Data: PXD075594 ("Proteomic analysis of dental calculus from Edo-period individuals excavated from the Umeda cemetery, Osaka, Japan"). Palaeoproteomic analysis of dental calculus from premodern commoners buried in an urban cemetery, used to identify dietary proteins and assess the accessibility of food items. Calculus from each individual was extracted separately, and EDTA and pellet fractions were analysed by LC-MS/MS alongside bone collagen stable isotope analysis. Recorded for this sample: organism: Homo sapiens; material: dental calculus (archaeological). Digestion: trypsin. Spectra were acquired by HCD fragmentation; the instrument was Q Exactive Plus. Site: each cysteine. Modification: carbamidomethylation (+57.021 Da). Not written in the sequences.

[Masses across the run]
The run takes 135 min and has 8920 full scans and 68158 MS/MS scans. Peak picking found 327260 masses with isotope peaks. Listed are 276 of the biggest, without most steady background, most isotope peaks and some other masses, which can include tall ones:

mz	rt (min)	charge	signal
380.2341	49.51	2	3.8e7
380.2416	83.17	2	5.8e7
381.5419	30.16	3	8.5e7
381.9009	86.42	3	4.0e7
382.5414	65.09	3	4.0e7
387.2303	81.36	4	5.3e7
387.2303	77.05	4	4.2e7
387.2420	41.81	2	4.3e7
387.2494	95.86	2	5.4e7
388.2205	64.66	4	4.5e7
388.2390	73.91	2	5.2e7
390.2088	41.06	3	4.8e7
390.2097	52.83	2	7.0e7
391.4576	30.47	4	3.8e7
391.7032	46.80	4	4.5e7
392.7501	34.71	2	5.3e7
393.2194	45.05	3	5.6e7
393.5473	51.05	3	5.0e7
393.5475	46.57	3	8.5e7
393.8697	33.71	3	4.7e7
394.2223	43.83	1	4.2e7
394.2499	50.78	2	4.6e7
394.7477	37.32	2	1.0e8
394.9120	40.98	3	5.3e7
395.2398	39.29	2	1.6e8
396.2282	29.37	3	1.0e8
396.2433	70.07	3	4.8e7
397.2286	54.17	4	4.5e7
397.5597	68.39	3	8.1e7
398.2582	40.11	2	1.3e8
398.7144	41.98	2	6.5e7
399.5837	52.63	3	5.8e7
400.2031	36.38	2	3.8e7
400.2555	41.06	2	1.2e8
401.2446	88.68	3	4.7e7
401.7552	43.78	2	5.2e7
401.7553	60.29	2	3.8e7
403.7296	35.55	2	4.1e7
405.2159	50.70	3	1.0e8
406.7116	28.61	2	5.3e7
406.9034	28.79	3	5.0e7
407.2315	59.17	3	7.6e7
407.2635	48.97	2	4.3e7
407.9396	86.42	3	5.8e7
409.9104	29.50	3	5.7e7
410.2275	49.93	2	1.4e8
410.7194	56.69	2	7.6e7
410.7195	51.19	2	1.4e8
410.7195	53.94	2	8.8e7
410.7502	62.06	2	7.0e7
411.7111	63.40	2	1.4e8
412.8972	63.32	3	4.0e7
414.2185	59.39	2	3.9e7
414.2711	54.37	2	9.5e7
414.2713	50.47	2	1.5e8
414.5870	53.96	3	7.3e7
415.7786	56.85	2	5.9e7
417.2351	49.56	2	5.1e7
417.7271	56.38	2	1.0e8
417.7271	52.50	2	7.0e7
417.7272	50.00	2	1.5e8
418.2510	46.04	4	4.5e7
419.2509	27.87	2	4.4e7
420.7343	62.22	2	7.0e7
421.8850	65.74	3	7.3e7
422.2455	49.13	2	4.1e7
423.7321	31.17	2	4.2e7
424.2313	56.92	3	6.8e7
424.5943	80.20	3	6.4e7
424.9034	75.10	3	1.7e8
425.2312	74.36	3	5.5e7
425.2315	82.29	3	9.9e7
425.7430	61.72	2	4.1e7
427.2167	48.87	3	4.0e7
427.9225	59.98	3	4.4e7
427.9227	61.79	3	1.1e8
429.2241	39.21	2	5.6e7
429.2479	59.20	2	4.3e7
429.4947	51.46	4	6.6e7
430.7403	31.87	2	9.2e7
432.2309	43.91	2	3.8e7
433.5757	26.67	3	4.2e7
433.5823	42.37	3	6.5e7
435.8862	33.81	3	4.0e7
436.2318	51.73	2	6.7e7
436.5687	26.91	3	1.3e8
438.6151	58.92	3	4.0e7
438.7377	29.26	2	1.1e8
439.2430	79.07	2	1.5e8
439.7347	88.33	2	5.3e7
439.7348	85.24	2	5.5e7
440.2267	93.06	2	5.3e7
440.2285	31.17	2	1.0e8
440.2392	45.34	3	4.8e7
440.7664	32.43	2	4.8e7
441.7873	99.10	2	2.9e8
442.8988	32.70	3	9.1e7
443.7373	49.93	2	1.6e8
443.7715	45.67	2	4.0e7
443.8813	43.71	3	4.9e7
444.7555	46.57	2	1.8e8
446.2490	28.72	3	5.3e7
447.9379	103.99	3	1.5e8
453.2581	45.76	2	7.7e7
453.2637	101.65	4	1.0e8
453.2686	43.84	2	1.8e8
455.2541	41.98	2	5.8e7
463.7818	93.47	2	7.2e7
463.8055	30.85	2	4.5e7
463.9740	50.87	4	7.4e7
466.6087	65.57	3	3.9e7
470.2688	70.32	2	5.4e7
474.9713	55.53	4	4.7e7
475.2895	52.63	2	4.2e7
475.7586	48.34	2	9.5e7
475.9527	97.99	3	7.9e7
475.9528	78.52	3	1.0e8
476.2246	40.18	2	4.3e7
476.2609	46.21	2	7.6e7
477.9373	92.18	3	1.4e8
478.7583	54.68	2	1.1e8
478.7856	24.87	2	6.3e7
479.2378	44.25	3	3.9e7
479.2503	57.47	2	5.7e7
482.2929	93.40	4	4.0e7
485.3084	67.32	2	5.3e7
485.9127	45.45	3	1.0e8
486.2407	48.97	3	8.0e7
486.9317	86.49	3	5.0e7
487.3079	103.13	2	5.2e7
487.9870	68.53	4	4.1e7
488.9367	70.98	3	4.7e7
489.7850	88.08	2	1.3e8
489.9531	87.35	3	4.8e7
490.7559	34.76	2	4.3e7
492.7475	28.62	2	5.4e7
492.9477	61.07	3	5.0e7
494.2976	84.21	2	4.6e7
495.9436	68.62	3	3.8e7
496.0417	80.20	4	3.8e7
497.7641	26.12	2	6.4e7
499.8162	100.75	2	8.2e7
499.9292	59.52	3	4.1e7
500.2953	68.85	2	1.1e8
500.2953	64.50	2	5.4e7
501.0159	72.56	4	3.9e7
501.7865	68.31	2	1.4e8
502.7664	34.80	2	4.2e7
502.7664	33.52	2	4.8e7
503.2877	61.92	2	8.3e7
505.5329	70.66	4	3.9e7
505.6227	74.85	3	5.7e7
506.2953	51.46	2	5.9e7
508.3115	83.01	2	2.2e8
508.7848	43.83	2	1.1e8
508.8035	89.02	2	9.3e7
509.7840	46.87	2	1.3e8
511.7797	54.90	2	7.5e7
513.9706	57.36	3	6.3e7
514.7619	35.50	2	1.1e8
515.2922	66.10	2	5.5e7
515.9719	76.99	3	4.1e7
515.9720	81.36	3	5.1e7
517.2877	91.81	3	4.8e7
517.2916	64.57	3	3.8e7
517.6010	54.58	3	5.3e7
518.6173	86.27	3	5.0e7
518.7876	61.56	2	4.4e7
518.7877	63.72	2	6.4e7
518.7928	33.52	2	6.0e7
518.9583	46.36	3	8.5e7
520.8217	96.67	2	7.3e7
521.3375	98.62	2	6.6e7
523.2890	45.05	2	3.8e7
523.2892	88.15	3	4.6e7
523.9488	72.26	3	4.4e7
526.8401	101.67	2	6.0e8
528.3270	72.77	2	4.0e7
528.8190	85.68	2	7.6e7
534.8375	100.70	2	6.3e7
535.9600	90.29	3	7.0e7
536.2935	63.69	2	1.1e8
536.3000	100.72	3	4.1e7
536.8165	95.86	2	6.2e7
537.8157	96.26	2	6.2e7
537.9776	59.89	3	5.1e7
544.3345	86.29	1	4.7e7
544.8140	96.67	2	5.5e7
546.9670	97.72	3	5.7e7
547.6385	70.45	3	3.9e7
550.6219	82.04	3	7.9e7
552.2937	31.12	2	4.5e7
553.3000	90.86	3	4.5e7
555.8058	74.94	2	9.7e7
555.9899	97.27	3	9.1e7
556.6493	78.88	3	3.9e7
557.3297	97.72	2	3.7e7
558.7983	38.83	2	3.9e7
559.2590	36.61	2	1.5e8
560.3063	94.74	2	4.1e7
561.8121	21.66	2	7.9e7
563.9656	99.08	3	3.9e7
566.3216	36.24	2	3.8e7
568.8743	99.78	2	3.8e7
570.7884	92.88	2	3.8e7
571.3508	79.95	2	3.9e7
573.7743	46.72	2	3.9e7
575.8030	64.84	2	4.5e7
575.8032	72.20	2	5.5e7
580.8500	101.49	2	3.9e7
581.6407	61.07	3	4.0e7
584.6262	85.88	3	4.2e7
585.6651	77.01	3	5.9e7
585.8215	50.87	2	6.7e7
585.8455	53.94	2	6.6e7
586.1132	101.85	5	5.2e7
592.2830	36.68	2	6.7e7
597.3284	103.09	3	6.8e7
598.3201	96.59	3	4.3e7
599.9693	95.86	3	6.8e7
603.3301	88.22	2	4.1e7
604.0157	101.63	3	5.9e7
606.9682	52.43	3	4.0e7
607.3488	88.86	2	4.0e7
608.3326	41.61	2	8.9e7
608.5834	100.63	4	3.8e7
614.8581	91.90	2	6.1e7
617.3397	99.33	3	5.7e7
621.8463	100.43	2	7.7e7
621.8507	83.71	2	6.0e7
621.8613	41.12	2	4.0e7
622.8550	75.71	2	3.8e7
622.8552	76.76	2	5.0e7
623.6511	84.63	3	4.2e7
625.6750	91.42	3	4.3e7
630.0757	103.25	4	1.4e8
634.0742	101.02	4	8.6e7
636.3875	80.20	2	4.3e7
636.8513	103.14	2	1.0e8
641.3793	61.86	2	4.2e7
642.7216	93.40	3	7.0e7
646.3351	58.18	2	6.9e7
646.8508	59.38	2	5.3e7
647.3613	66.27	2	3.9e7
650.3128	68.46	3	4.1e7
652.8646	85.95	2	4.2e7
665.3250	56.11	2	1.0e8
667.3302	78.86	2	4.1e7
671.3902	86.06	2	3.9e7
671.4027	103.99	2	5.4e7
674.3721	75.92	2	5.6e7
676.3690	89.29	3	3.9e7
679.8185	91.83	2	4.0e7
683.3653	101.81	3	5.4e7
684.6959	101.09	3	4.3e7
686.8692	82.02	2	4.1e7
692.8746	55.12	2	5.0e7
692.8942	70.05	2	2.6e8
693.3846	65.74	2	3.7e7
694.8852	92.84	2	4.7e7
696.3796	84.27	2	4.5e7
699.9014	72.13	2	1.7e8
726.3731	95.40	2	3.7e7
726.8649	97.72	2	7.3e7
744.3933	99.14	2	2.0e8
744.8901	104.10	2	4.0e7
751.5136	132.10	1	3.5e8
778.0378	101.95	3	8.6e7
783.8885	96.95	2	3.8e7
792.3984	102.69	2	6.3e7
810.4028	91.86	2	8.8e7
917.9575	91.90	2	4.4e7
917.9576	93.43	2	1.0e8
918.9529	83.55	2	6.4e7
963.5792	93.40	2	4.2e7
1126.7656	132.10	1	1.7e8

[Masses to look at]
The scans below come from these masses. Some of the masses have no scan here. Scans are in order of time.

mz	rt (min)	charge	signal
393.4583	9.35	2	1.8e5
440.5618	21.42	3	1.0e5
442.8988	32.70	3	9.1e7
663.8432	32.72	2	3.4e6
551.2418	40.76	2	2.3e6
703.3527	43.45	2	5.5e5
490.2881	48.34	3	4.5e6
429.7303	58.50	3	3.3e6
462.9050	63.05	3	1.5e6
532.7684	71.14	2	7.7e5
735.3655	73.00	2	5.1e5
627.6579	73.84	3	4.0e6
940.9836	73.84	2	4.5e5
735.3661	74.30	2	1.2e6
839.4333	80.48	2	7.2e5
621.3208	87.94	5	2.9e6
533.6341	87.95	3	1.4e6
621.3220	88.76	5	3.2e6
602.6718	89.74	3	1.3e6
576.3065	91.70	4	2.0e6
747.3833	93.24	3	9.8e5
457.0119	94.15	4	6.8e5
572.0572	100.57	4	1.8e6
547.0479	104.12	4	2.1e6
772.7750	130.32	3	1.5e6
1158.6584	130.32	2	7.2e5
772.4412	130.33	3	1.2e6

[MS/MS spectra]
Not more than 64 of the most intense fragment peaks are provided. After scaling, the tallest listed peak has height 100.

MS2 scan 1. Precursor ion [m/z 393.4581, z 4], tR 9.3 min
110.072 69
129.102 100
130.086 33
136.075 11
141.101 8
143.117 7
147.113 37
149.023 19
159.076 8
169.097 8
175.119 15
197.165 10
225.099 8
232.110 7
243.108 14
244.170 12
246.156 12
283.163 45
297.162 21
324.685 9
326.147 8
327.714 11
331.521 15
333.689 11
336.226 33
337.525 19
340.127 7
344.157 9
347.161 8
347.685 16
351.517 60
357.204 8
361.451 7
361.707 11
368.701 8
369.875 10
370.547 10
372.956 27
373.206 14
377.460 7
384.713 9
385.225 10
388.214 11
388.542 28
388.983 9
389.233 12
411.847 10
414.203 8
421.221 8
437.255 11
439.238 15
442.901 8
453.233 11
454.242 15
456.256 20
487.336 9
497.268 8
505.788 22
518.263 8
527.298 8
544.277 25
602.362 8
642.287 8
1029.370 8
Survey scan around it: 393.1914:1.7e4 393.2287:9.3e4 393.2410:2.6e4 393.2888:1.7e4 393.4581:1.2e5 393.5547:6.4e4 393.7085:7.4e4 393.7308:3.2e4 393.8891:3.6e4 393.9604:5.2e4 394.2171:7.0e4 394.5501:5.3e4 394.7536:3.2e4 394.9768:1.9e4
Assignment: LRGEHTM[Oxidation]QDRLAK
Conf.: probable
Competing matches: -
Explained peaks: 129.102 (y1-H2O) | 110.072 (Imm-H) | 147.113 (y1) | 130.086 (y1-NH3) | 297.162 (b5++) | 456.256 (b4) | 347.685 (b6++) | 244.170 (y4++) | 487.336 (y4) | 602.362 (y5) | 414.203 (b10+++) | 357.204 (y6-NH3++) | 377.460 (prec-CH4SO++++)

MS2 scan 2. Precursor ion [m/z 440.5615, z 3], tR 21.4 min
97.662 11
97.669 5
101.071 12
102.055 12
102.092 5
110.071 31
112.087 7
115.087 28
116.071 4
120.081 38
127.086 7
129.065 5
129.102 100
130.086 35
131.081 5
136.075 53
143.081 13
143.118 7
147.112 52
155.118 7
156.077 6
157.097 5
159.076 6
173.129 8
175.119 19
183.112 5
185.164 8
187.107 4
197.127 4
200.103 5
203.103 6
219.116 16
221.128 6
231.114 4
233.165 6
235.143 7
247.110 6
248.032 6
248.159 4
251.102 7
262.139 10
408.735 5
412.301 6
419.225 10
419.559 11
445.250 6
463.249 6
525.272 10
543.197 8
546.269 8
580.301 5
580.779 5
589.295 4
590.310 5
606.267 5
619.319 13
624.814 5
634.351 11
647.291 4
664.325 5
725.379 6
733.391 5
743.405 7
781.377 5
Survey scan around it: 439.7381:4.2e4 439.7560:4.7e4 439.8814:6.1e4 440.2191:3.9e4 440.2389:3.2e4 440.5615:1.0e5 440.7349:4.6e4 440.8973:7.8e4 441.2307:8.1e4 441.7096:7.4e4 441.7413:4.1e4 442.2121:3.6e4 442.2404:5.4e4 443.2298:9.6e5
Assignment: AAQDGRVYNPTK
Conf.: favoured
Competing matches: -
Explained peaks: 129.102 (y1-H2O) | 136.075 (Imm-Y) | 147.112 (y1) | 130.086 (y1-NH3) | 115.087 (a2) | 143.081 (b2) | 101.071 (Imm-Q) | 525.272 (y9++) | 112.087 (Imm-R-NH3) | 221.128 (y4-H2O++) | 580.779 (y10-NH3++) | 580.301 (y10-H2O++) | 624.814 (y11++) | 248.159 (y2) | 116.071 (y2-NH3++) | 589.295 (y10++)

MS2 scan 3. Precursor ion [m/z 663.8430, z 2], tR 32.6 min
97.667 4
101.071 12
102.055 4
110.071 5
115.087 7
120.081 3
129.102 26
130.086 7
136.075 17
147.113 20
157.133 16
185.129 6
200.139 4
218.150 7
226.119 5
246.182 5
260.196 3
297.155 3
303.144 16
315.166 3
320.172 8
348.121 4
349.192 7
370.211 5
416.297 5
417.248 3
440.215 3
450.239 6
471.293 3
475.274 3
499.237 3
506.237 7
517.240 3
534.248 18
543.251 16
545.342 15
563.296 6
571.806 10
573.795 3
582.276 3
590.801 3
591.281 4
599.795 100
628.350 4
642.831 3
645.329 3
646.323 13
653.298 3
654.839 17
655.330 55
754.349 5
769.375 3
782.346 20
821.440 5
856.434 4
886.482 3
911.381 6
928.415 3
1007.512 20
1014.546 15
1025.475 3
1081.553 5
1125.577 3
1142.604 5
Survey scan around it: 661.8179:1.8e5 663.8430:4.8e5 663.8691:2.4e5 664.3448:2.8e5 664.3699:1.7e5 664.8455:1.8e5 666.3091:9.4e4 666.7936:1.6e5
Assignment: YRGEFEERLK
Conf.: secure
Competing matches: -
Explained peaks: 655.330 (prec-NH3++) | 129.102 (y1-H2O) | 782.346 (b6) | 1007.512 (y8) | 147.113 (y1) | 534.248 (b8++) | 136.075 (Imm-Y) | 654.839 (prec-H2O++) | 303.144 (b2-NH3) | 545.342 (y4) | 320.172 (b2) | 130.086 (y1-NH3) | 349.192 (a3) | 506.237 (b4) | 911.381 (b7) | 821.440 (y6) | 416.297 (y3) | 754.349 (a6) | 102.055 (Imm-E) | 582.276 (b9-NH3++) | 590.801 (b9++) | 653.298 (b5) | 120.081 (Imm-F) | 260.196 (y2) | 573.795 (y9-NH3++)

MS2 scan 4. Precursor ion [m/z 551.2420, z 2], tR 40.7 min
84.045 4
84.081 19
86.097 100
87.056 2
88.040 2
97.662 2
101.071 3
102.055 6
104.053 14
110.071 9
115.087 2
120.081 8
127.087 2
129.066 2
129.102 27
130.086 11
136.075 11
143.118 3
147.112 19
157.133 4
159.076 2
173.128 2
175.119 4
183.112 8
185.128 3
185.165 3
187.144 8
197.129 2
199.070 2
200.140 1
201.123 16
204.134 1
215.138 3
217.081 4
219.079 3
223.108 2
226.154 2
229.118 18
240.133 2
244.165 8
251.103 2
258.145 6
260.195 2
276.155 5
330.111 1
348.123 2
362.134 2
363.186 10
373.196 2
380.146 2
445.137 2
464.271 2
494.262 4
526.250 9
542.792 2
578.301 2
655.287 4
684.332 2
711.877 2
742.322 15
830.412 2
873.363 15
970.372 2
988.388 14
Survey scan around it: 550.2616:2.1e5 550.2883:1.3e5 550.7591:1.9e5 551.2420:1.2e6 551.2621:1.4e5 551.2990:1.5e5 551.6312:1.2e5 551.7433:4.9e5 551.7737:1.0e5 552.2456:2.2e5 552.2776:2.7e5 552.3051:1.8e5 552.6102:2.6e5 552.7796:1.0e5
Assignment: IDMSEYSEK
Conf.: uncertain
Competing matches: LDMSEYSEK [uncertain]
I/L variants: identical fragment masses.
Explained peaks under the best match: 86.097 (Imm-L/I) | 129.102 (y1-H2O) | 147.112 (y1) | 84.081 (Imm-K-NH3) | 229.118 (b2) | 201.123 (a2) | 873.363 (y7) | 742.322 (y6) | 988.388 (y8) | 104.053 (Imm-M) | 136.075 (Imm-Y) | 130.086 (y1-NH3) | 363.186 (y3) | 526.250 (y4) | 102.055 (Imm-E) | 258.145 (y2-H2O) | 276.155 (y2) | 84.045 (Imm-E-H2O) | 217.081 (SE internal) | 655.287 (y5) | 219.079 (MS internal) | 380.146 (SEY internal) | 199.070 (SE-H2O internal) | 223.108 (YS-CO internal) | 362.134 (SEY-H2O internal) | 88.040 (Imm-D) | 348.123 (MSE internal) | 251.103 (YS internal) | 970.372 (y8-H2O) | 330.111 (MSE-H2O internal)

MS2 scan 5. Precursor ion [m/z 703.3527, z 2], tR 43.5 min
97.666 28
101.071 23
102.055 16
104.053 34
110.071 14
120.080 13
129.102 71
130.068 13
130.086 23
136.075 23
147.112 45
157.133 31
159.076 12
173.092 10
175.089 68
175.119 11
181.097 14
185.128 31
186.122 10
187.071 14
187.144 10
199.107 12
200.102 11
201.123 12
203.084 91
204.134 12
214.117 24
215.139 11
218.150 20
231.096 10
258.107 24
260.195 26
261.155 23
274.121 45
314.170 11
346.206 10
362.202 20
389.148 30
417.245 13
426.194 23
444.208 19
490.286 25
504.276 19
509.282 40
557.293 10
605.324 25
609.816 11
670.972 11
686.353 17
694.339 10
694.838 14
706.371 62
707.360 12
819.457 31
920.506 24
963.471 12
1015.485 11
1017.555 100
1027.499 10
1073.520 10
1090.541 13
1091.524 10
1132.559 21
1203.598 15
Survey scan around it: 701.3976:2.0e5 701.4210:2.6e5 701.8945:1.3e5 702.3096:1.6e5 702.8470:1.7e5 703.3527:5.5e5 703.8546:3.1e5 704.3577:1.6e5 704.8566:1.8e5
Assignment: MAADPTLTTSAQAK
Conf.: secure
Competing matches: -
Explained peaks: 1017.555 (y10) | 203.084 (b2) | 129.102 (y1-H2O) | 175.089 (a2) | 706.371 (y7) | 147.112 (y1) | 274.121 (b3) | 509.282 (y10++) | 104.053 (Imm-M) | 819.457 (y8) | 389.148 (b4) | 605.324 (y6) | 920.506 (y9) | 258.107 (AAD internal) | 130.086 (y1-NH3) | 101.071 (Imm-Q) | 218.150 (y2) | 504.276 (y5) | 187.071 (AD internal) | 181.097 (PT-H2O internal) | 694.838 (prec-NH3++) | 417.245 (y4) | 199.107 (PT internal) | 201.123 (y2-NH3) | 159.076 (SA internal) | 200.102 (AQ internal) | 215.139 (TL internal) | 346.206 (y3) | 187.144 (TL-CO internal)

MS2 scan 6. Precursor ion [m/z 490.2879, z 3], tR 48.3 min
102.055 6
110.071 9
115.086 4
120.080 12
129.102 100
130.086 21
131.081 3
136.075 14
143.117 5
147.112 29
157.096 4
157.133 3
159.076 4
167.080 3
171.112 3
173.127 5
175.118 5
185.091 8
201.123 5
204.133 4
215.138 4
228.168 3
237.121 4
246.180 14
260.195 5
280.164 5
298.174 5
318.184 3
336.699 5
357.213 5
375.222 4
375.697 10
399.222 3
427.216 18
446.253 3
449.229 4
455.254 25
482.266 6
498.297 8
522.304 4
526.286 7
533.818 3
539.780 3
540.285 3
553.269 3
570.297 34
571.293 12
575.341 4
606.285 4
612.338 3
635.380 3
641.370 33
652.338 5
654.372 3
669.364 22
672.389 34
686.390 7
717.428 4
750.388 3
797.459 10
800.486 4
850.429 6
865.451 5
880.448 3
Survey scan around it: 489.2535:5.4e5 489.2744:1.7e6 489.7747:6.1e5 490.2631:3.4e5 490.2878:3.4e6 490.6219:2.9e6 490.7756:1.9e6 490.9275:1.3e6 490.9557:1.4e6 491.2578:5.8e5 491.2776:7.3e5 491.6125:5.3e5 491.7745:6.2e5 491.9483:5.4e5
Assignment: RALDNVKPSIEVK
Conf.: secure
Competing matches: -
Explained peaks: 129.102 (y1-H2O) | 570.297 (b5) | 672.389 (y6) | 641.370 (a6) | 147.112 (y1) | 669.364 (b6) | 130.086 (y1-NH3) | 427.216 (PSIE internal) | 246.180 (y2) | 797.459 (b7) | 498.297 (y9-H2O++) | 526.286 (PSIEV internal) | 482.266 (b9-H2O++) | 102.055 (Imm-E) | 280.164 (PSI-H2O internal) | 298.174 (PSI internal) | 336.699 (y6++) | 652.338 (b6-NH3) | 357.213 (y3-H2O) | 575.341 (y5) | 375.222 (y3) | 800.486 (y7) | 228.168 (y2-H2O) | 654.372 (y6-H2O) | 553.269 (b5-NH3) | 612.338 (b11++)

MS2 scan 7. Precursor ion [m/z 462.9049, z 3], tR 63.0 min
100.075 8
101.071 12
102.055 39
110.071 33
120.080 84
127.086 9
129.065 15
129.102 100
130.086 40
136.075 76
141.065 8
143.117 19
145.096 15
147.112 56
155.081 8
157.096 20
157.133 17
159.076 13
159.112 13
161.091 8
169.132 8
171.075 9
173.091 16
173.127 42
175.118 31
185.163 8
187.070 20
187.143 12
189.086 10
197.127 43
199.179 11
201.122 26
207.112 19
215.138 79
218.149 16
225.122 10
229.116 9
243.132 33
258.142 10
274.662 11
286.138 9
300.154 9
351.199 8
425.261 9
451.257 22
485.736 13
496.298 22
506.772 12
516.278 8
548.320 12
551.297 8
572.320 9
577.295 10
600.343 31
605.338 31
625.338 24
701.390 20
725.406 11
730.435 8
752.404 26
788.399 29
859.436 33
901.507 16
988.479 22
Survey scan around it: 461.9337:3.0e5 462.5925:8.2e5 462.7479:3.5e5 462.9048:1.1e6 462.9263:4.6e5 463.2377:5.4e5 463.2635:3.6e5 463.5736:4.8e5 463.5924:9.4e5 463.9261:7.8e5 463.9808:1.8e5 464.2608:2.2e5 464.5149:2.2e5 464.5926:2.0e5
Assignment: VGEIEAYEAHLR
Conf.: secure
Competing matches: -
Explained peaks: 129.102 (a2) | 136.075 (Imm-Y) | 102.055 (Imm-E) | 859.436 (y7) | 110.071 (Imm-H) | 175.118 (y1) | 788.399 (y6) | 625.338 (y5) | 988.479 (y8) | 496.298 (y4) | 157.096 (b2) | 485.736 (y8-H2O++) | 258.142 (a3) | 286.138 (b3) | 300.154 (GEI internal) | 425.261 (y3)

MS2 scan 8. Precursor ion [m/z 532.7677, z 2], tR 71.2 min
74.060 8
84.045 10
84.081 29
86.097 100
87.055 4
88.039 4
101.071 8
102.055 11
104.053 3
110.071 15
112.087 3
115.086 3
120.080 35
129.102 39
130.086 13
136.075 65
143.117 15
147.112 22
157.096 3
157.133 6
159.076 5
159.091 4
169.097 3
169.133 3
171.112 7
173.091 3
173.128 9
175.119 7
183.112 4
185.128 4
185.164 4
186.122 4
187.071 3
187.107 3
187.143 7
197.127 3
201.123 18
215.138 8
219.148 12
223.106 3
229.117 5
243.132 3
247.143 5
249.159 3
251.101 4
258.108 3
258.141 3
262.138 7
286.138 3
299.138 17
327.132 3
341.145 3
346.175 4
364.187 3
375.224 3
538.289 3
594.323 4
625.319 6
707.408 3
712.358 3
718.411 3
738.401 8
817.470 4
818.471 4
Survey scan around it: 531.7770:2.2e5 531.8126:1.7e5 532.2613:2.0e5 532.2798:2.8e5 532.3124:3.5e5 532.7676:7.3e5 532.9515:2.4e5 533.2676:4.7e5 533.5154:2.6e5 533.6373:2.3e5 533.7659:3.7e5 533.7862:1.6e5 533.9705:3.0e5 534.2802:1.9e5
Assignment: YYISYLDK
Conf.: probable
Competing matches: -
Explained peaks: 86.097 (Imm-L/I) | 136.075 (Imm-Y) | 129.102 (y1-H2O) | 84.081 (Imm-K-NH3) | 147.112 (y1) | 201.123 (IS internal) | 299.138 (a2) | 130.086 (y1-NH3) | 173.128 (IS-CO internal) | 738.401 (y6) | 262.138 (y2) | 625.319 (y5) | 229.117 (LD internal) | 346.175 (YIS-H2O internal) | 251.101 (SY internal) | 183.112 (IS-H2O internal) | 88.039 (Imm-D) | 375.224 (y3) | 364.187 (YIS internal) | 538.289 (y4) | 223.106 (SY-CO internal) | 327.132 (b2)

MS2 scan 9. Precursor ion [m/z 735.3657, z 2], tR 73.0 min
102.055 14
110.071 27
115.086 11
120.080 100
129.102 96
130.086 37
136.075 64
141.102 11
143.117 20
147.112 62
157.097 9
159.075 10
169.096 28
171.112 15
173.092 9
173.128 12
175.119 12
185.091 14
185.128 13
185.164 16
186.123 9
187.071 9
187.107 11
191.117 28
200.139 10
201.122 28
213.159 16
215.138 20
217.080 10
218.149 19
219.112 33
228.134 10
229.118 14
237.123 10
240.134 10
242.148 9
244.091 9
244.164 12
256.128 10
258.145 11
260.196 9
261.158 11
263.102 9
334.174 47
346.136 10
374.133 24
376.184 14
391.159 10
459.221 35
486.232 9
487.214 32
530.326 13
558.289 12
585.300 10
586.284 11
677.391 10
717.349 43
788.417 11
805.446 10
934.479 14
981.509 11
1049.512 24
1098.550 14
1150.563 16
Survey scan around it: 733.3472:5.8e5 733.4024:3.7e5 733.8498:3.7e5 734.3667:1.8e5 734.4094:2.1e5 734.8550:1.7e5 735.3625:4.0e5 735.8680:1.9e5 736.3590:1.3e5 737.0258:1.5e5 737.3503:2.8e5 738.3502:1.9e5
Assignment: FATTDEQFAQIAK
Conf.: secure
Competing matches: -
Explained peaks: 120.080 (Imm-F) | 129.102 (y1-H2O) | 147.112 (y1) | 130.086 (y1-NH3) | 219.112 (b2) | 191.117 (a2) | 201.122 (y2-NH3) | 1049.512 (y9) | 218.149 (y2) | 1150.563 (y10) | 102.055 (Imm-E) | 934.479 (y8) | 530.326 (y5) | 788.417 (y7-NH3) | 677.391 (y6) | 200.139 (y2-H2O) | 805.446 (y7)

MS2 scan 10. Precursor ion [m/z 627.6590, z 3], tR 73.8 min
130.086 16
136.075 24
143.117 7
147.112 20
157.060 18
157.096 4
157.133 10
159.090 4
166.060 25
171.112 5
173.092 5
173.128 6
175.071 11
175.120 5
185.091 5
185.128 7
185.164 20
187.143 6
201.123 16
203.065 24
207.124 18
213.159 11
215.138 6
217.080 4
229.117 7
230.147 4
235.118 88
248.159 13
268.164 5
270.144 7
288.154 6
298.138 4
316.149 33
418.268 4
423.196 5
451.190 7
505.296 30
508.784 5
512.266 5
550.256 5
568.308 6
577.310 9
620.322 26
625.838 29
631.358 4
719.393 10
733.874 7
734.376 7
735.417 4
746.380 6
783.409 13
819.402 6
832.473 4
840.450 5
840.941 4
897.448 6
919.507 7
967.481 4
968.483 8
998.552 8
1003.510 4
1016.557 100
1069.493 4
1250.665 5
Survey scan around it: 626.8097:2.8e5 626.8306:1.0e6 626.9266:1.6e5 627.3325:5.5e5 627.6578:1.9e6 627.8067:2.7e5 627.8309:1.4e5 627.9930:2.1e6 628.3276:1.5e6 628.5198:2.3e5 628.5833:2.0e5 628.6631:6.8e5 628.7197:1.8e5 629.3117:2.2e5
Assignment: SDIVTDPHPSIVDSGLTK
Conf.: secure
Competing matches: -
Explained peaks: 1016.557 (y10) | 235.118 (PH internal) | 316.149 (b3) | 505.296 (y5) | 625.838 (y12++) | 620.322 (y6) | 203.065 (b2) | 147.112 (y1) | 185.164 (IV-CO internal) | 207.124 (PH-CO internal) | 130.086 (y1-NH3) | 201.123 (y4-NH3++) | 248.159 (y2) | 783.409 (y15++) | 175.071 (a2) | 213.159 (IV internal) | 719.393 (y7) | 577.310 (y11++) | 998.552 (y10-H2O) | 919.507 (y9) | 229.117 (DI internal) | 734.376 (y14++ M+1) | 451.190 (TDPH internal) | 733.874 (y14++) | 143.117 (GL-CO internal) | 568.308 (y11-H2O++) | 187.143 (LT-CO internal) | 288.154 (a3) | 215.138 (LT internal) | 508.784 (y10++) | 185.091 (PS internal) | 171.112 (GL internal) | 512.266 (PSIVD internal) | 1250.665 (y12) | 298.138 (b3-H2O) | 157.096 (PS-CO internal) | 832.473 (y8) | 418.268 (y4) | 631.358 (PHPSIV internal) | 230.147 (y2-H2O) | 217.080 (TD internal)

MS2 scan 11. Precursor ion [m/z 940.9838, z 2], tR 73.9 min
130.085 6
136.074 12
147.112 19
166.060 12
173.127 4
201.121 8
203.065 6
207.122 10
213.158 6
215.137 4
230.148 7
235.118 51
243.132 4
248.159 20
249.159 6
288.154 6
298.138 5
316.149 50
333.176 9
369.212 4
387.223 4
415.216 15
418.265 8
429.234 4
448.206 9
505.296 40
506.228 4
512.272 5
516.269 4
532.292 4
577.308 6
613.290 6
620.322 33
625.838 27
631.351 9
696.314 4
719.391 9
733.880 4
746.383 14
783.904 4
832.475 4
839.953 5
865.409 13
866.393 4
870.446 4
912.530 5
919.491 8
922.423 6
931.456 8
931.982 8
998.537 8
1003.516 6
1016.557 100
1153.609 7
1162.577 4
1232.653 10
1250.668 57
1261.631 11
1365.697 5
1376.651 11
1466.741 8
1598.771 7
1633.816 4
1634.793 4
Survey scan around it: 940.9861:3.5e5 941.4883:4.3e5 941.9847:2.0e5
Same neutral mass as scan 10, at another charge and at about the same time. Recurring here: scan 10's y6, y7, y8, y10, y11++, y12, y12++ and y14++.
Assignment: SDIVTDPHPSIVDSGLTK
Conf.: secure
Competing matches: -
Explained peaks: 1016.557 (y10) | 1250.668 (y12) | 235.118 (PH internal) | 316.149 (b3) | 505.296 (y5) | 620.322 (y6) | 625.838 (y12++) | 248.159 (y2) | 147.112 (y1) | 415.216 (b4) | 865.409 (b8) | 1261.631 (b12) | 1376.651 (b13) | 207.122 (PH-CO internal) | 1232.653 (y12-H2O) | 631.351 (PHPSIV internal) | 719.391 (y7) | 201.121 (VT internal) | 1466.741 (y14) | 998.537 (y10-H2O) | 418.265 (y4) | 931.982 (prec-H2O++) | 230.148 (y2-H2O) | 1153.609 (y11) | 130.085 (y1-NH3) | 577.308 (y11++) | 288.154 (a3) | 213.158 (IV internal) | 203.065 (b2) | 613.290 (b6-H2O) | 512.272 (PSIVD internal) | 298.138 (b3-H2O) | 839.953 (y16++) | 1365.697 (y13) | 173.127 (VT-CO internal) | 516.269 (b5) | 429.234 (DIVT internal) | 1162.577 (b11) | 1633.816 (b16) | 832.475 (y8) | 215.137 (LT internal) | 733.880 (y14++) | 387.223 (a4)

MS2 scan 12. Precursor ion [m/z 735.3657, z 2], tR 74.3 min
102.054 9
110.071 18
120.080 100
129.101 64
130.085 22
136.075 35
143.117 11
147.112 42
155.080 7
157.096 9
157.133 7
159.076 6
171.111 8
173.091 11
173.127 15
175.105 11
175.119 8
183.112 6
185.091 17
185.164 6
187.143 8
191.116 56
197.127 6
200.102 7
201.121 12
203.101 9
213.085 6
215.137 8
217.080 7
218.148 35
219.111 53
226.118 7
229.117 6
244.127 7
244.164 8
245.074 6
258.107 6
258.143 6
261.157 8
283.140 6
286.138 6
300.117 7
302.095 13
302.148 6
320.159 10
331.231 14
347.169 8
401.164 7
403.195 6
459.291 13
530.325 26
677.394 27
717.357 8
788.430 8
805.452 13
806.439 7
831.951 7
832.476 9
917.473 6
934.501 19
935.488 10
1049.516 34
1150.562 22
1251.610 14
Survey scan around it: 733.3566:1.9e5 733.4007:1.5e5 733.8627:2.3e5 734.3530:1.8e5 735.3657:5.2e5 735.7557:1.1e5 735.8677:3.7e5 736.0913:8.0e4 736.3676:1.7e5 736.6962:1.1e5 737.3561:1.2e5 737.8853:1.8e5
The same precursor as scan 9. Recurring here: scan 9's b2, y1, y2, y5, y6, y7, y9 and y10.
Assignment: FATTDEQFAQIAK
Conf.: secure
Competing matches: -
Explained peaks: 120.080 (Imm-F) | 129.101 (y1-H2O) | 191.116 (a2) | 219.111 (b2) | 147.112 (y1) | 218.148 (y2) | 1049.516 (y9) | 677.394 (y6) | 530.325 (y5) | 130.085 (y1-NH3) | 1150.562 (y10) | 934.501 (y8) | 185.091 (TT-H2O internal) | 1251.610 (y11) | 331.231 (y3) | 805.452 (y7) | 459.291 (y4) | 201.121 (y2-NH3) | 175.105 (TT-CO internal) | 173.091 (AT internal) | 320.159 (b3) | 203.101 (TT internal) | 102.054 (Imm-E) | 788.430 (y7-NH3) | 347.169 (QFA internal) | 200.102 (AQ internal) | 155.080 (AT-H2O internal) | 217.080 (TD internal) | 403.195 (b4-H2O) | 302.148 (b3-H2O) | 245.074 (DE internal) | 258.107 (EQ internal) | 917.473 (y8-NH3)

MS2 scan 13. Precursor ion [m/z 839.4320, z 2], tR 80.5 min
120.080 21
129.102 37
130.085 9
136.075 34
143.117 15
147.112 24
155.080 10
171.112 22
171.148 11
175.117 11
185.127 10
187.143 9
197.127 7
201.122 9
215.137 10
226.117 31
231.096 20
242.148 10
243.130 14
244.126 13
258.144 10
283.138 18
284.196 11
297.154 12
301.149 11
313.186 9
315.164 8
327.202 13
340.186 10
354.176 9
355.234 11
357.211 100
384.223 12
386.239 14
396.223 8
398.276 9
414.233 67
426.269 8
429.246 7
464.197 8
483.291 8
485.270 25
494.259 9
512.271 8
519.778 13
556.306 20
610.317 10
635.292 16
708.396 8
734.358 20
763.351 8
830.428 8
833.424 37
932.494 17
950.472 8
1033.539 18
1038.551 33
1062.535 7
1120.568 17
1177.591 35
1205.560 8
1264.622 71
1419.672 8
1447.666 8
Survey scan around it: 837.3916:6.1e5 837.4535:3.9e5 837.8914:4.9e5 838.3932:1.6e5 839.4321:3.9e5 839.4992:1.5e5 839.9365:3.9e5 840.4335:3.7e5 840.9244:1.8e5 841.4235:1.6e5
Assignment: GLSGVSGSTVVVNMAGSR
Conf.: secure
Competing matches: -
Explained peaks: 357.211 (LSGV internal) | 1264.622 (y13) | 414.233 (b5) | 833.424 (y8) | 1177.591 (y12) | 226.117 (SGV-H2O internal) | 171.112 (b2) | 734.358 (y7) | 1033.539 (y10) | 932.494 (y9) | 1120.568 (y11) | 635.292 (y6) | 143.117 (a2) | 386.239 (a5) | 244.126 (SGV internal) | 297.154 (b4-H2O) | 175.117 (y1) | 301.149 (GVSG internal) | 258.144 (b3) | 313.186 (VVN internal) | 830.428 (prec-H2O++) | 315.164 (b4) | 396.223 (b5-H2O)

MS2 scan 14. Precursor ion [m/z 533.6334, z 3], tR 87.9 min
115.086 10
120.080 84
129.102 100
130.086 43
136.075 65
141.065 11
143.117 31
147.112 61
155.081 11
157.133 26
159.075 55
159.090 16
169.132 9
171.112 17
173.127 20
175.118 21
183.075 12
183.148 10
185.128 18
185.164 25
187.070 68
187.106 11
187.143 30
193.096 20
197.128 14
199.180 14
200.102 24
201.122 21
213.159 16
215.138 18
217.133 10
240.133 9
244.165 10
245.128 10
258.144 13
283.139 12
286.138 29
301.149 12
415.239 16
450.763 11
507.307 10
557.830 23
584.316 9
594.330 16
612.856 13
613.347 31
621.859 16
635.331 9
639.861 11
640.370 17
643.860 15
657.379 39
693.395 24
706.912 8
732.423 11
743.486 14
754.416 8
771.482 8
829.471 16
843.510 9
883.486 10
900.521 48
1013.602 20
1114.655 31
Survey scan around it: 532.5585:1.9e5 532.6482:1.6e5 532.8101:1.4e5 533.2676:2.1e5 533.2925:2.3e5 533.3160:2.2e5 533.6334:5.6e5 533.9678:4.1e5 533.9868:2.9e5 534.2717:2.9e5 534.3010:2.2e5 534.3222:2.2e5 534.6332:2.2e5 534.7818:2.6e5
Assignment: DAVAQTIGNLRLAEK
Conf.: secure
Competing matches: -
Explained peaks: 129.102 (y1-H2O) | 187.070 (b2) | 147.112 (y1) | 159.075 (a2) | 900.521 (y8) | 130.086 (y1-NH3) | 657.379 (y12++) | 613.347 (y11-NH3++) | 1114.655 (y10) | 286.138 (b3) | 557.830 (y10++) | 1013.602 (y9) | 621.859 (y11++) | 258.144 (a3) | 612.856 (y11-H2O++) | 283.139 (AQT-H2O internal) | 301.149 (AQT internal) | 450.763 (y8++) | 507.307 (y9++) | 706.912 (y13++)

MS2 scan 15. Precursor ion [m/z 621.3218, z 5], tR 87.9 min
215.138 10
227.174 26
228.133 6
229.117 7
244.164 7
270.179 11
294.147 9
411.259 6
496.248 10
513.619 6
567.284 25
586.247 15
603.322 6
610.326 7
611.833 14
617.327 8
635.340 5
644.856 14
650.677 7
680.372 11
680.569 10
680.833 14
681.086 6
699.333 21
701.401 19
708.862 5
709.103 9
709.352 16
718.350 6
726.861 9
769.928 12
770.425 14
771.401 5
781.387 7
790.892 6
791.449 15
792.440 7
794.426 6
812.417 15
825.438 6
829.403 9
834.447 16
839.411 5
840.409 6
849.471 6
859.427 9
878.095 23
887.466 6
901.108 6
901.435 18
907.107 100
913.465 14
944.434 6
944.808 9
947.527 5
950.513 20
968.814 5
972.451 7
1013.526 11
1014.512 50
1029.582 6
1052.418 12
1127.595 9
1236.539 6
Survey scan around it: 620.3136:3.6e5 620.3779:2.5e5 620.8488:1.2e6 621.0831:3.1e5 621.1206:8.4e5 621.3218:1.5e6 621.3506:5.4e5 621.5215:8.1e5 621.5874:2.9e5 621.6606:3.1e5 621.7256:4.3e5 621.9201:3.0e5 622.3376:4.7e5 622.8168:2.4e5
Assignment: VVALSGGYSREEADEHLARNPGLIASFSR picked at isotope +1
Conf.: probable
Competing matches: -
Explained peaks: 907.107 (y25+++) | 567.284 (y5) | 878.095 (y24+++) | 701.401 (y13++) | 644.856 (y12++) | 770.425 (y14++ M+1) | 769.928 (y14++) | 680.372 (y6) | 270.179 (b3) | 496.248 (y4) | 944.808 (y26+++) | 825.438 (y15-H2O++) | 513.619 (y14+++) | 947.527 (y9)

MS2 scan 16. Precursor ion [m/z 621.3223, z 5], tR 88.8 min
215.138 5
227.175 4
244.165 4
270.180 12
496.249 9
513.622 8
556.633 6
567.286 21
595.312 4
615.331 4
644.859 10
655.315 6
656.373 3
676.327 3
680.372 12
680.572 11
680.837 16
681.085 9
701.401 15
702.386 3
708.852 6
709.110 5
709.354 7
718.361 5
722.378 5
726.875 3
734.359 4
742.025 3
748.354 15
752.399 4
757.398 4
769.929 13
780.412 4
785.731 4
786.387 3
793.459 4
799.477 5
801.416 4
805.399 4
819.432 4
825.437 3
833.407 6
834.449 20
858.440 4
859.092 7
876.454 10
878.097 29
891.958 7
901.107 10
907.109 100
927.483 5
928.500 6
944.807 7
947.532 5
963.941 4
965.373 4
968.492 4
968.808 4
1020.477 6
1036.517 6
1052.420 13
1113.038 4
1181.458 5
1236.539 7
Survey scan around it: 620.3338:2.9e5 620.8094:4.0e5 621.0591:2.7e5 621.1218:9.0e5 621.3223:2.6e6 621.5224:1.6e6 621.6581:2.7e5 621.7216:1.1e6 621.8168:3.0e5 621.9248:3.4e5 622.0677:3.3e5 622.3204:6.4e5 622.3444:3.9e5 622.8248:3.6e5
Assignment: VVALSGGYSREEADEHLARNPGLIASFSR picked at isotope +1
Conf.: secure
Competing matches: -
Explained peaks: 907.109 (y25+++) | 878.097 (y24+++) | 567.286 (y5) | 701.401 (y13++) | 769.929 (y14++) | 680.372 (y6) | 270.180 (b3) | 644.859 (y12++) | 496.249 (y4) | 513.622 (y14+++) | 944.807 (y26+++) | 859.092 (y23+++) | 891.958 (y16++) | 556.633 (y15+++) | 927.483 (y17++) | 947.532 (y9) | 785.731 (y21+++) | 793.459 (y7) | 227.175 (LI internal) | 968.492 (y27+++) | 825.437 (y15-H2O++)

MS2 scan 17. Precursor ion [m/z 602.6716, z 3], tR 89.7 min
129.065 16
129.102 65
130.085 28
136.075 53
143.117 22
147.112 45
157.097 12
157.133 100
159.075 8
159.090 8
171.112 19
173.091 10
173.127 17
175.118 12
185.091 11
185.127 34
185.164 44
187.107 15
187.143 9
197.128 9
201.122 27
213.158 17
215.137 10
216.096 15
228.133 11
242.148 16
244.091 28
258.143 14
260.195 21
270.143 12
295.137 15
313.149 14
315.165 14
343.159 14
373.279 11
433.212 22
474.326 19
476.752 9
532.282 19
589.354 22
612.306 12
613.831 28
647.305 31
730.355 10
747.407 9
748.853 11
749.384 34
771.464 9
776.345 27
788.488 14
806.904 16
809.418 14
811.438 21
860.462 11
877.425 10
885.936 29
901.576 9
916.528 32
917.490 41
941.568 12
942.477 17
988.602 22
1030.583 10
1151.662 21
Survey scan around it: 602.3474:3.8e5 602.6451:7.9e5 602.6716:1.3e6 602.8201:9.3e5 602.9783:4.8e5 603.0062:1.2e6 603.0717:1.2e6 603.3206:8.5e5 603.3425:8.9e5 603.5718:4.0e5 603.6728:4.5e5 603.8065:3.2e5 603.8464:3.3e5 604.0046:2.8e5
Assignment: ALGADVQYSIAKN[Deamidated]TLLK
Conf.: secure
Competing matches: -
Explained peaks: 157.133 (a2) | 129.102 (y1-H2O) | 136.075 (Imm-Y) | 147.112 (y1) | 185.127 (b2) | 244.091 (GAD internal) | 130.085 (y1-NH3) | 589.354 (y5) | 988.602 (y9) | 1151.662 (y10) | 260.195 (y2) | 811.438 (y15++) | 474.326 (y4) | 242.148 (b3) | 315.165 (AKN[Deamidated] internal) | 343.159 (DVQ internal) | 788.488 (y7) | 373.279 (y3) | 747.407 (y13++) | 771.464 (y7-NH3) | 187.143 (y3++)

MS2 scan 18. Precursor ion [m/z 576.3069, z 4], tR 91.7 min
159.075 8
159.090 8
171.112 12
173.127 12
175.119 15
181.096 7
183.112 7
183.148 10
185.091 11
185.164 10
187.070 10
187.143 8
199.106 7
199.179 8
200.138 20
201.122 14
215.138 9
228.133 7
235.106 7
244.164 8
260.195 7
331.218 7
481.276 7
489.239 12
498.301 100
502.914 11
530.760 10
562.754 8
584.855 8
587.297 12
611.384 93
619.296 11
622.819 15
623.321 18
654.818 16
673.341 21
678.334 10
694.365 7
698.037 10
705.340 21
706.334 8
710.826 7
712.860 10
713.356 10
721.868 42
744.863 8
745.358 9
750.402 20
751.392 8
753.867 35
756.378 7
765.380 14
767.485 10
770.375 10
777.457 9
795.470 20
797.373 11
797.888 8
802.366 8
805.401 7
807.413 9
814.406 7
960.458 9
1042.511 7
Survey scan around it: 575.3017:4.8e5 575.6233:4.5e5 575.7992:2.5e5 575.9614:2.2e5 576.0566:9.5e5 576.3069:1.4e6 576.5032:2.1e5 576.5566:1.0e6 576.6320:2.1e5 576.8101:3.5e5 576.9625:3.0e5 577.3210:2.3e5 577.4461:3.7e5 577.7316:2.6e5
Assignment: RIIDLPSPTALM[Oxidation]GPEAYERR picked at isotope +1
Conf.: secure
Competing matches: -
Explained peaks: 498.301 (b4) | 611.384 (b5) | 721.868 (y13-CH4SO++) | 753.867 (y13++) | 705.340 (y12++) | 673.341 (y12-CH4SO++) | 795.470 (b7) | 623.321 (y4) | 654.818 (y11++) | 622.819 (y11-CH4SO++) | 175.119 (y1) | 765.380 (y14-CH4SO++) | 587.297 (y10-CH4SO++) | 171.112 (PT-CO internal) | 489.239 (y8++) | 619.296 (y10++) | 502.914 (y13+++) | 185.091 (PS internal) | 797.373 (y14++) | 530.760 (y9-CH4SO++) | 777.457 (b7-H2O) | 960.458 (y8-NH3) | 745.358 (y13-NH3++) | 744.863 (y13-H2O++) | 562.754 (y9++) | 199.106 (PT internal) | 805.401 (y6-H2O) | 235.106 (AY internal) | 331.218 (y2) | 481.276 (b4-NH3) | 181.096 (PT-H2O internal) | 694.365 (y5)

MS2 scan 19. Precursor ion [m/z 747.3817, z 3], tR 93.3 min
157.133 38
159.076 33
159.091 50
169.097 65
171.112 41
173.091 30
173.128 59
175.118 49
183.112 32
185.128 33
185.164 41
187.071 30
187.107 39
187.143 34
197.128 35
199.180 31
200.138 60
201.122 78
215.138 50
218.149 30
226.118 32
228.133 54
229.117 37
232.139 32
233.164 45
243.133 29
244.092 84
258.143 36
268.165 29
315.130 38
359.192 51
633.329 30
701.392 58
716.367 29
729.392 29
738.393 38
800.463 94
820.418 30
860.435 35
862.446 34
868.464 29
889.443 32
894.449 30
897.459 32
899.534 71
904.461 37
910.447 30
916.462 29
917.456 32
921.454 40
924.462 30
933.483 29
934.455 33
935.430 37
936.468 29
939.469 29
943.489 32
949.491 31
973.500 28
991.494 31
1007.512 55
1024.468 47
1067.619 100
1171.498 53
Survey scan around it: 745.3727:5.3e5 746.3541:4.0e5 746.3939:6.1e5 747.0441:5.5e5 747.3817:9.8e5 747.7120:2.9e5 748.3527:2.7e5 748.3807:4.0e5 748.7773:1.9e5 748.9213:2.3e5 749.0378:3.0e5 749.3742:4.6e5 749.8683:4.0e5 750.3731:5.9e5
Assignment: DQALSEHTAAM[Oxidation]PAVVQVLEGR picked at isotope +2
Conf.: secure
Competing matches: -
Explained peaks: 1067.619 (y10) | 800.463 (y7) | 244.092 (b2) | 899.534 (y8) | 701.392 (y6) | 1171.498 (b11) | 175.118 (y1) | 1024.468 (b10) | 315.130 (b3) | 935.430 (b9-H2O) | 862.446 (y16++) | 232.139 (y2) | 729.392 (y14++) | 268.165 (PAV internal) | 939.469 (b18++)

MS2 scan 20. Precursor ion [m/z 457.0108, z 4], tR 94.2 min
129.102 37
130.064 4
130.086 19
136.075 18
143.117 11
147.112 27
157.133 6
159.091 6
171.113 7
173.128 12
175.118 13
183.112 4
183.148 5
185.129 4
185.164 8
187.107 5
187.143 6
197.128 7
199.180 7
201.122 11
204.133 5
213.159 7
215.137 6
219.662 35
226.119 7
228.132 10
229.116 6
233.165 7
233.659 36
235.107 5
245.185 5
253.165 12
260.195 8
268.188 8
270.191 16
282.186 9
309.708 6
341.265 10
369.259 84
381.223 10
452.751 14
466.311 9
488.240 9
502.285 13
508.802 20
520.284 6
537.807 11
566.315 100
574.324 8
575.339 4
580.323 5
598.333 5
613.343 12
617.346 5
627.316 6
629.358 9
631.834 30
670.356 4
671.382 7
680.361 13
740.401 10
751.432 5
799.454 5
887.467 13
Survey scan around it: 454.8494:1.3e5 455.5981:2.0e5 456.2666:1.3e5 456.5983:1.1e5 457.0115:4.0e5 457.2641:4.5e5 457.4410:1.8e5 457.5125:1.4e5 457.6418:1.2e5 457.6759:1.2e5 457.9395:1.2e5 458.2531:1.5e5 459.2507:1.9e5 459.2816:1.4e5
Assignment: LRVPPMGAVFLRPSRD[Methyl]
Conf.: uncertain
Competing matches: LRVPPMGAVFLRPSR[Methyl]D [outside chance]
The fragments leave the site open.
Explained peaks under the best match: 566.315 (y10++) | 369.259 (b3) | 233.659 (b4++) | 631.834 (y11++) | 270.191 (b2) | 452.751 (y7++) | 680.361 (y12++) | 887.467 (y7-NH3) | 502.285 (y8++) | 253.165 (b2-NH3) | 143.117 (AV-CO internal) | 537.807 (y9++) | 228.132 (GAV internal) | 341.265 (a3) | 740.401 (y6-NH3) | 488.240 (y4) | 282.186 (b5++) | 466.311 (b4) | 171.113 (AV internal) | 197.128 (VP internal) | 627.316 (y5-NH3) | 751.432 (b7)

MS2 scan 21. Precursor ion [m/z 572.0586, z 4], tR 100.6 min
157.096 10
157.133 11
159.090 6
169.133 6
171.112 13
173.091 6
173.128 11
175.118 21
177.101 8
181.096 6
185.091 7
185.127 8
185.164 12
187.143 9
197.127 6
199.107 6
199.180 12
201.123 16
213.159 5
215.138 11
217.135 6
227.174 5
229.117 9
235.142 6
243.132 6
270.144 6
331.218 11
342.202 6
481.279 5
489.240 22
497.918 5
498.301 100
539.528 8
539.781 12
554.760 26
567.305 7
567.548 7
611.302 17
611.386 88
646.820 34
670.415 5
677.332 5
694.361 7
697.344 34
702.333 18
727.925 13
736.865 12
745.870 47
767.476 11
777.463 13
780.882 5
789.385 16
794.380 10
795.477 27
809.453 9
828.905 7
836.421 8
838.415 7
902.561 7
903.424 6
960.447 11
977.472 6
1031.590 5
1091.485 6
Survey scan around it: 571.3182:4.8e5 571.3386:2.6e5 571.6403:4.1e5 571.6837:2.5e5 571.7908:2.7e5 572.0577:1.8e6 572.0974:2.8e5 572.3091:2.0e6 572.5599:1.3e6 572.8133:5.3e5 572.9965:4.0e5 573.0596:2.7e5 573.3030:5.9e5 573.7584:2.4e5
Assignment: RIIDLPSPTALMGPEAYERR
Conf.: secure
Competing matches: -
Explained peaks: 498.301 (b4) | 611.386 (b5) | 745.870 (y13++) | 697.344 (y12++) | 646.820 (y11++) | 554.760 (y9++) | 489.240 (y8++) | 175.118 (y1) | 611.302 (y10++) | 789.385 (y14++) | 201.123 (ID-CO internal) | 777.463 (b7-H2O) | 171.112 (PT-CO internal) | 736.865 (y13-H2O++) | 199.180 (II-CO internal) | 960.447 (y8-NH3) | 331.218 (y2) | 157.133 (AL-CO internal) | 157.096 (PS-CO internal) | 229.117 (ID internal) | 185.127 (AL internal) | 185.091 (PS internal) | 694.361 (y5) | 828.905 (y15-H2O++) | 567.548 (prec-H2O++++) | 270.144 (PTA internal) | 1091.485 (y9-NH3) | 342.202 (IID internal) | 173.091 (TA internal) | 977.472 (y8) | 181.096 (PT-H2O internal) | 903.424 (y7-NH3) | 199.107 (PT internal) | 227.174 (II internal) | 481.279 (b4-NH3) | 677.332 (y5-NH3)

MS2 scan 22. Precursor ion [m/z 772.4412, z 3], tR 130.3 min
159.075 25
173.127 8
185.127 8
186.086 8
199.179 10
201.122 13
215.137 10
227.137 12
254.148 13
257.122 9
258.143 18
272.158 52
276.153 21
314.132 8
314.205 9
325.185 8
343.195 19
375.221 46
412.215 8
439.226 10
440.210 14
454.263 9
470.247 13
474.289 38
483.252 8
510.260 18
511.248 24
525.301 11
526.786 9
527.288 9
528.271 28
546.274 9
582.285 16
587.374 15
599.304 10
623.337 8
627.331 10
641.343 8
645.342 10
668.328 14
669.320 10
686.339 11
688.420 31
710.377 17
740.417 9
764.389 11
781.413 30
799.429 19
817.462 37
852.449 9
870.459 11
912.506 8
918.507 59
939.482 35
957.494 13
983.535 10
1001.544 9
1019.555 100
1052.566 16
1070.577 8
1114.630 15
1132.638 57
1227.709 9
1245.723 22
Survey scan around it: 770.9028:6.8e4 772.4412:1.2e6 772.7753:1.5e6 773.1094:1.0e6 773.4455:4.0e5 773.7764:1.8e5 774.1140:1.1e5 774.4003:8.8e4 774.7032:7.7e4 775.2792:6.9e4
Assignment: SALANAASIASLLLTTETLVVEK
Conf.: secure
Competing matches: -
Explained peaks: 1019.555 (y9) | 918.507 (y8) | 1132.638 (y10) | 272.158 (b3) | 375.221 (y3) | 474.289 (y4) | 817.462 (y7) | 939.482 (b11-H2O) | 688.420 (y6) | 781.413 (b9-H2O) | 528.271 (b6) | 159.075 (b2) | 511.248 (b6-NH3) | 1245.723 (y11) | 276.153 (y2) | 799.429 (b9) | 343.195 (b4) | 258.143 (y2-H2O) | 510.260 (b6-H2O) | 1052.566 (b12-H2O) | 582.285 (b7-NH3) | 587.374 (y5) | 1114.630 (y22++) | 440.210 (b5-NH3) | 668.328 (b8-H2O) | 254.148 (b3-H2O) | 957.494 (b11) | 201.122 (SI internal) | 686.339 (b8) | 870.459 (b10) | 669.320 (b8-NH3) | 215.137 (LT internal) | 439.226 (b5-H2O) | 314.205 (SLL internal) | 1001.544 (y9-H2O) | 852.449 (b10-H2O) | 257.122 (ANA internal) | 1227.709 (y11-H2O) | 185.127 (AL internal) | 186.086 (AN internal) | 1070.577 (b12) | 325.185 (b4-H2O) | 173.127 (SI-CO internal)

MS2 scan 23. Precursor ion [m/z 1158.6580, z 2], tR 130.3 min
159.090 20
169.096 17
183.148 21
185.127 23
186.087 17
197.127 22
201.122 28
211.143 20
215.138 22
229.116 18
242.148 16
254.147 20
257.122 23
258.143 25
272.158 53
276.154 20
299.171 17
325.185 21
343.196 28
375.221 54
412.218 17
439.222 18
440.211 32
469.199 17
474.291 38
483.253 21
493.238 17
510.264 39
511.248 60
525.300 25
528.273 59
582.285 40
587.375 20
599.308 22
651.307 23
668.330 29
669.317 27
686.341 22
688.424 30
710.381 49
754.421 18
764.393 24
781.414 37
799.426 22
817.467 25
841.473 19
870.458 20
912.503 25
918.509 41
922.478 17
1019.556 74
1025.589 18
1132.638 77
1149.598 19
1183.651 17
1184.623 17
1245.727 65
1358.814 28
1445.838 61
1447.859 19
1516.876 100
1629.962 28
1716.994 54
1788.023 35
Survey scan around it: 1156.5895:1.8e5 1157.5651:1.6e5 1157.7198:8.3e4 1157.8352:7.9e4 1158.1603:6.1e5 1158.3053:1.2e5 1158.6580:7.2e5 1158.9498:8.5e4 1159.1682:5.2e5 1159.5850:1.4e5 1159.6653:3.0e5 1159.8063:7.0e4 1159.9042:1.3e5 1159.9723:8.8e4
Assignment: SALANAASIASLLLTTETLVVEK picked at isotope +1
Conf.: secure
Competing matches: -
Explained peaks: 1516.876 (y14) | 1132.638 (y10) | 1019.556 (y9) | 1245.727 (y11) | 1445.838 (y13) | 511.248 (b6-NH3) | 528.273 (b6) | 375.221 (y3) | 1716.994 (y16) | 272.158 (b3) | 918.509 (y8) | 582.285 (b7-NH3) | 510.264 (b6-H2O) | 474.291 (y4) | 781.414 (b9-H2O) | 1788.023 (y17) | 440.211 (b5-NH3) | 688.424 (y6) | 668.330 (b8-H2O) | 343.196 (b4) | 1358.814 (y12) | 201.122 (SI internal) | 1629.962 (y15) | 669.317 (b8-NH3) | 817.467 (y7) | 258.143 (y2-H2O) | 257.122 (ANA internal) | 185.127 (AL internal) | 197.127 (LT-H2O internal) | 599.308 (b7) | 686.341 (b8) | 799.426 (b9) | 215.138 (LT internal) | 325.185 (b4-H2O) | 587.375 (y5) | 870.458 (b10) | 254.147 (b3-H2O) | 276.154 (y2) | 439.222 (b5-H2O) | 229.116 (VE internal) | 1183.651 (b13) | 299.171 (LAN internal) | 186.087 (AN internal)

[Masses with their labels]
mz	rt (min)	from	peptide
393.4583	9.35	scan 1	LRGEHTM[Oxidation]QDRLAK
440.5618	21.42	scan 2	AAQDGRVYNPTK (uncertain)
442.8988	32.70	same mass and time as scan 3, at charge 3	YRGEFEERLK
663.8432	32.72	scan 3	YRGEFEERLK
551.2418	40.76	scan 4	IDMSEYSEK (I or L uncertain)
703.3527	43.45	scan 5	MAADPTLTTSAQAK
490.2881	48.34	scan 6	RALDNVKPSIEVK
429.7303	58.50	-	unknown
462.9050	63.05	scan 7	VGEIEAYEAHLR
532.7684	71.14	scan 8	YYISYLDK
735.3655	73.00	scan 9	FATTDEQFAQIAK
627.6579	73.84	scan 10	SDIVTDPHPSIVDSGLTK
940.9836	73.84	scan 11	SDIVTDPHPSIVDSGLTK
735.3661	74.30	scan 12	FATTDEQFAQIAK
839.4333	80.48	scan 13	GLSGVSGSTVVVNMAGSR
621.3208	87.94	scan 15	VVALSGGYSREEADEHLARNPGLIASFSR picked at isotope +1
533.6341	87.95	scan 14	DAVAQTIGNLRLAEK
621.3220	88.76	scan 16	VVALSGGYSREEADEHLARNPGLIASFSR picked at isotope +1
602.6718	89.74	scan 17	ALGADVQYSIAKN[Deamidated]TLLK
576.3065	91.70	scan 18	RIIDLPSPTALM[Oxidation]GPEAYERR picked at isotope +1
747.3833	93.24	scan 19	DQALSEHTAAM[Oxidation]PAVVQVLEGR picked at isotope +2
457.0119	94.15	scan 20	LRVPPMGAVFLRPSRD[Methyl] (site uncertain)
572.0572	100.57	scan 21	RIIDLPSPTALMGPEAYERR
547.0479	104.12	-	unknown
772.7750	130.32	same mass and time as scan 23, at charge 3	SALANAASIASLLLTTETLVVEK picked at isotope +1
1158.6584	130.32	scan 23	SALANAASIASLLLTTETLVVEK picked at isotope +1
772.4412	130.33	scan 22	SALANAASIASLLLTTETLVVEK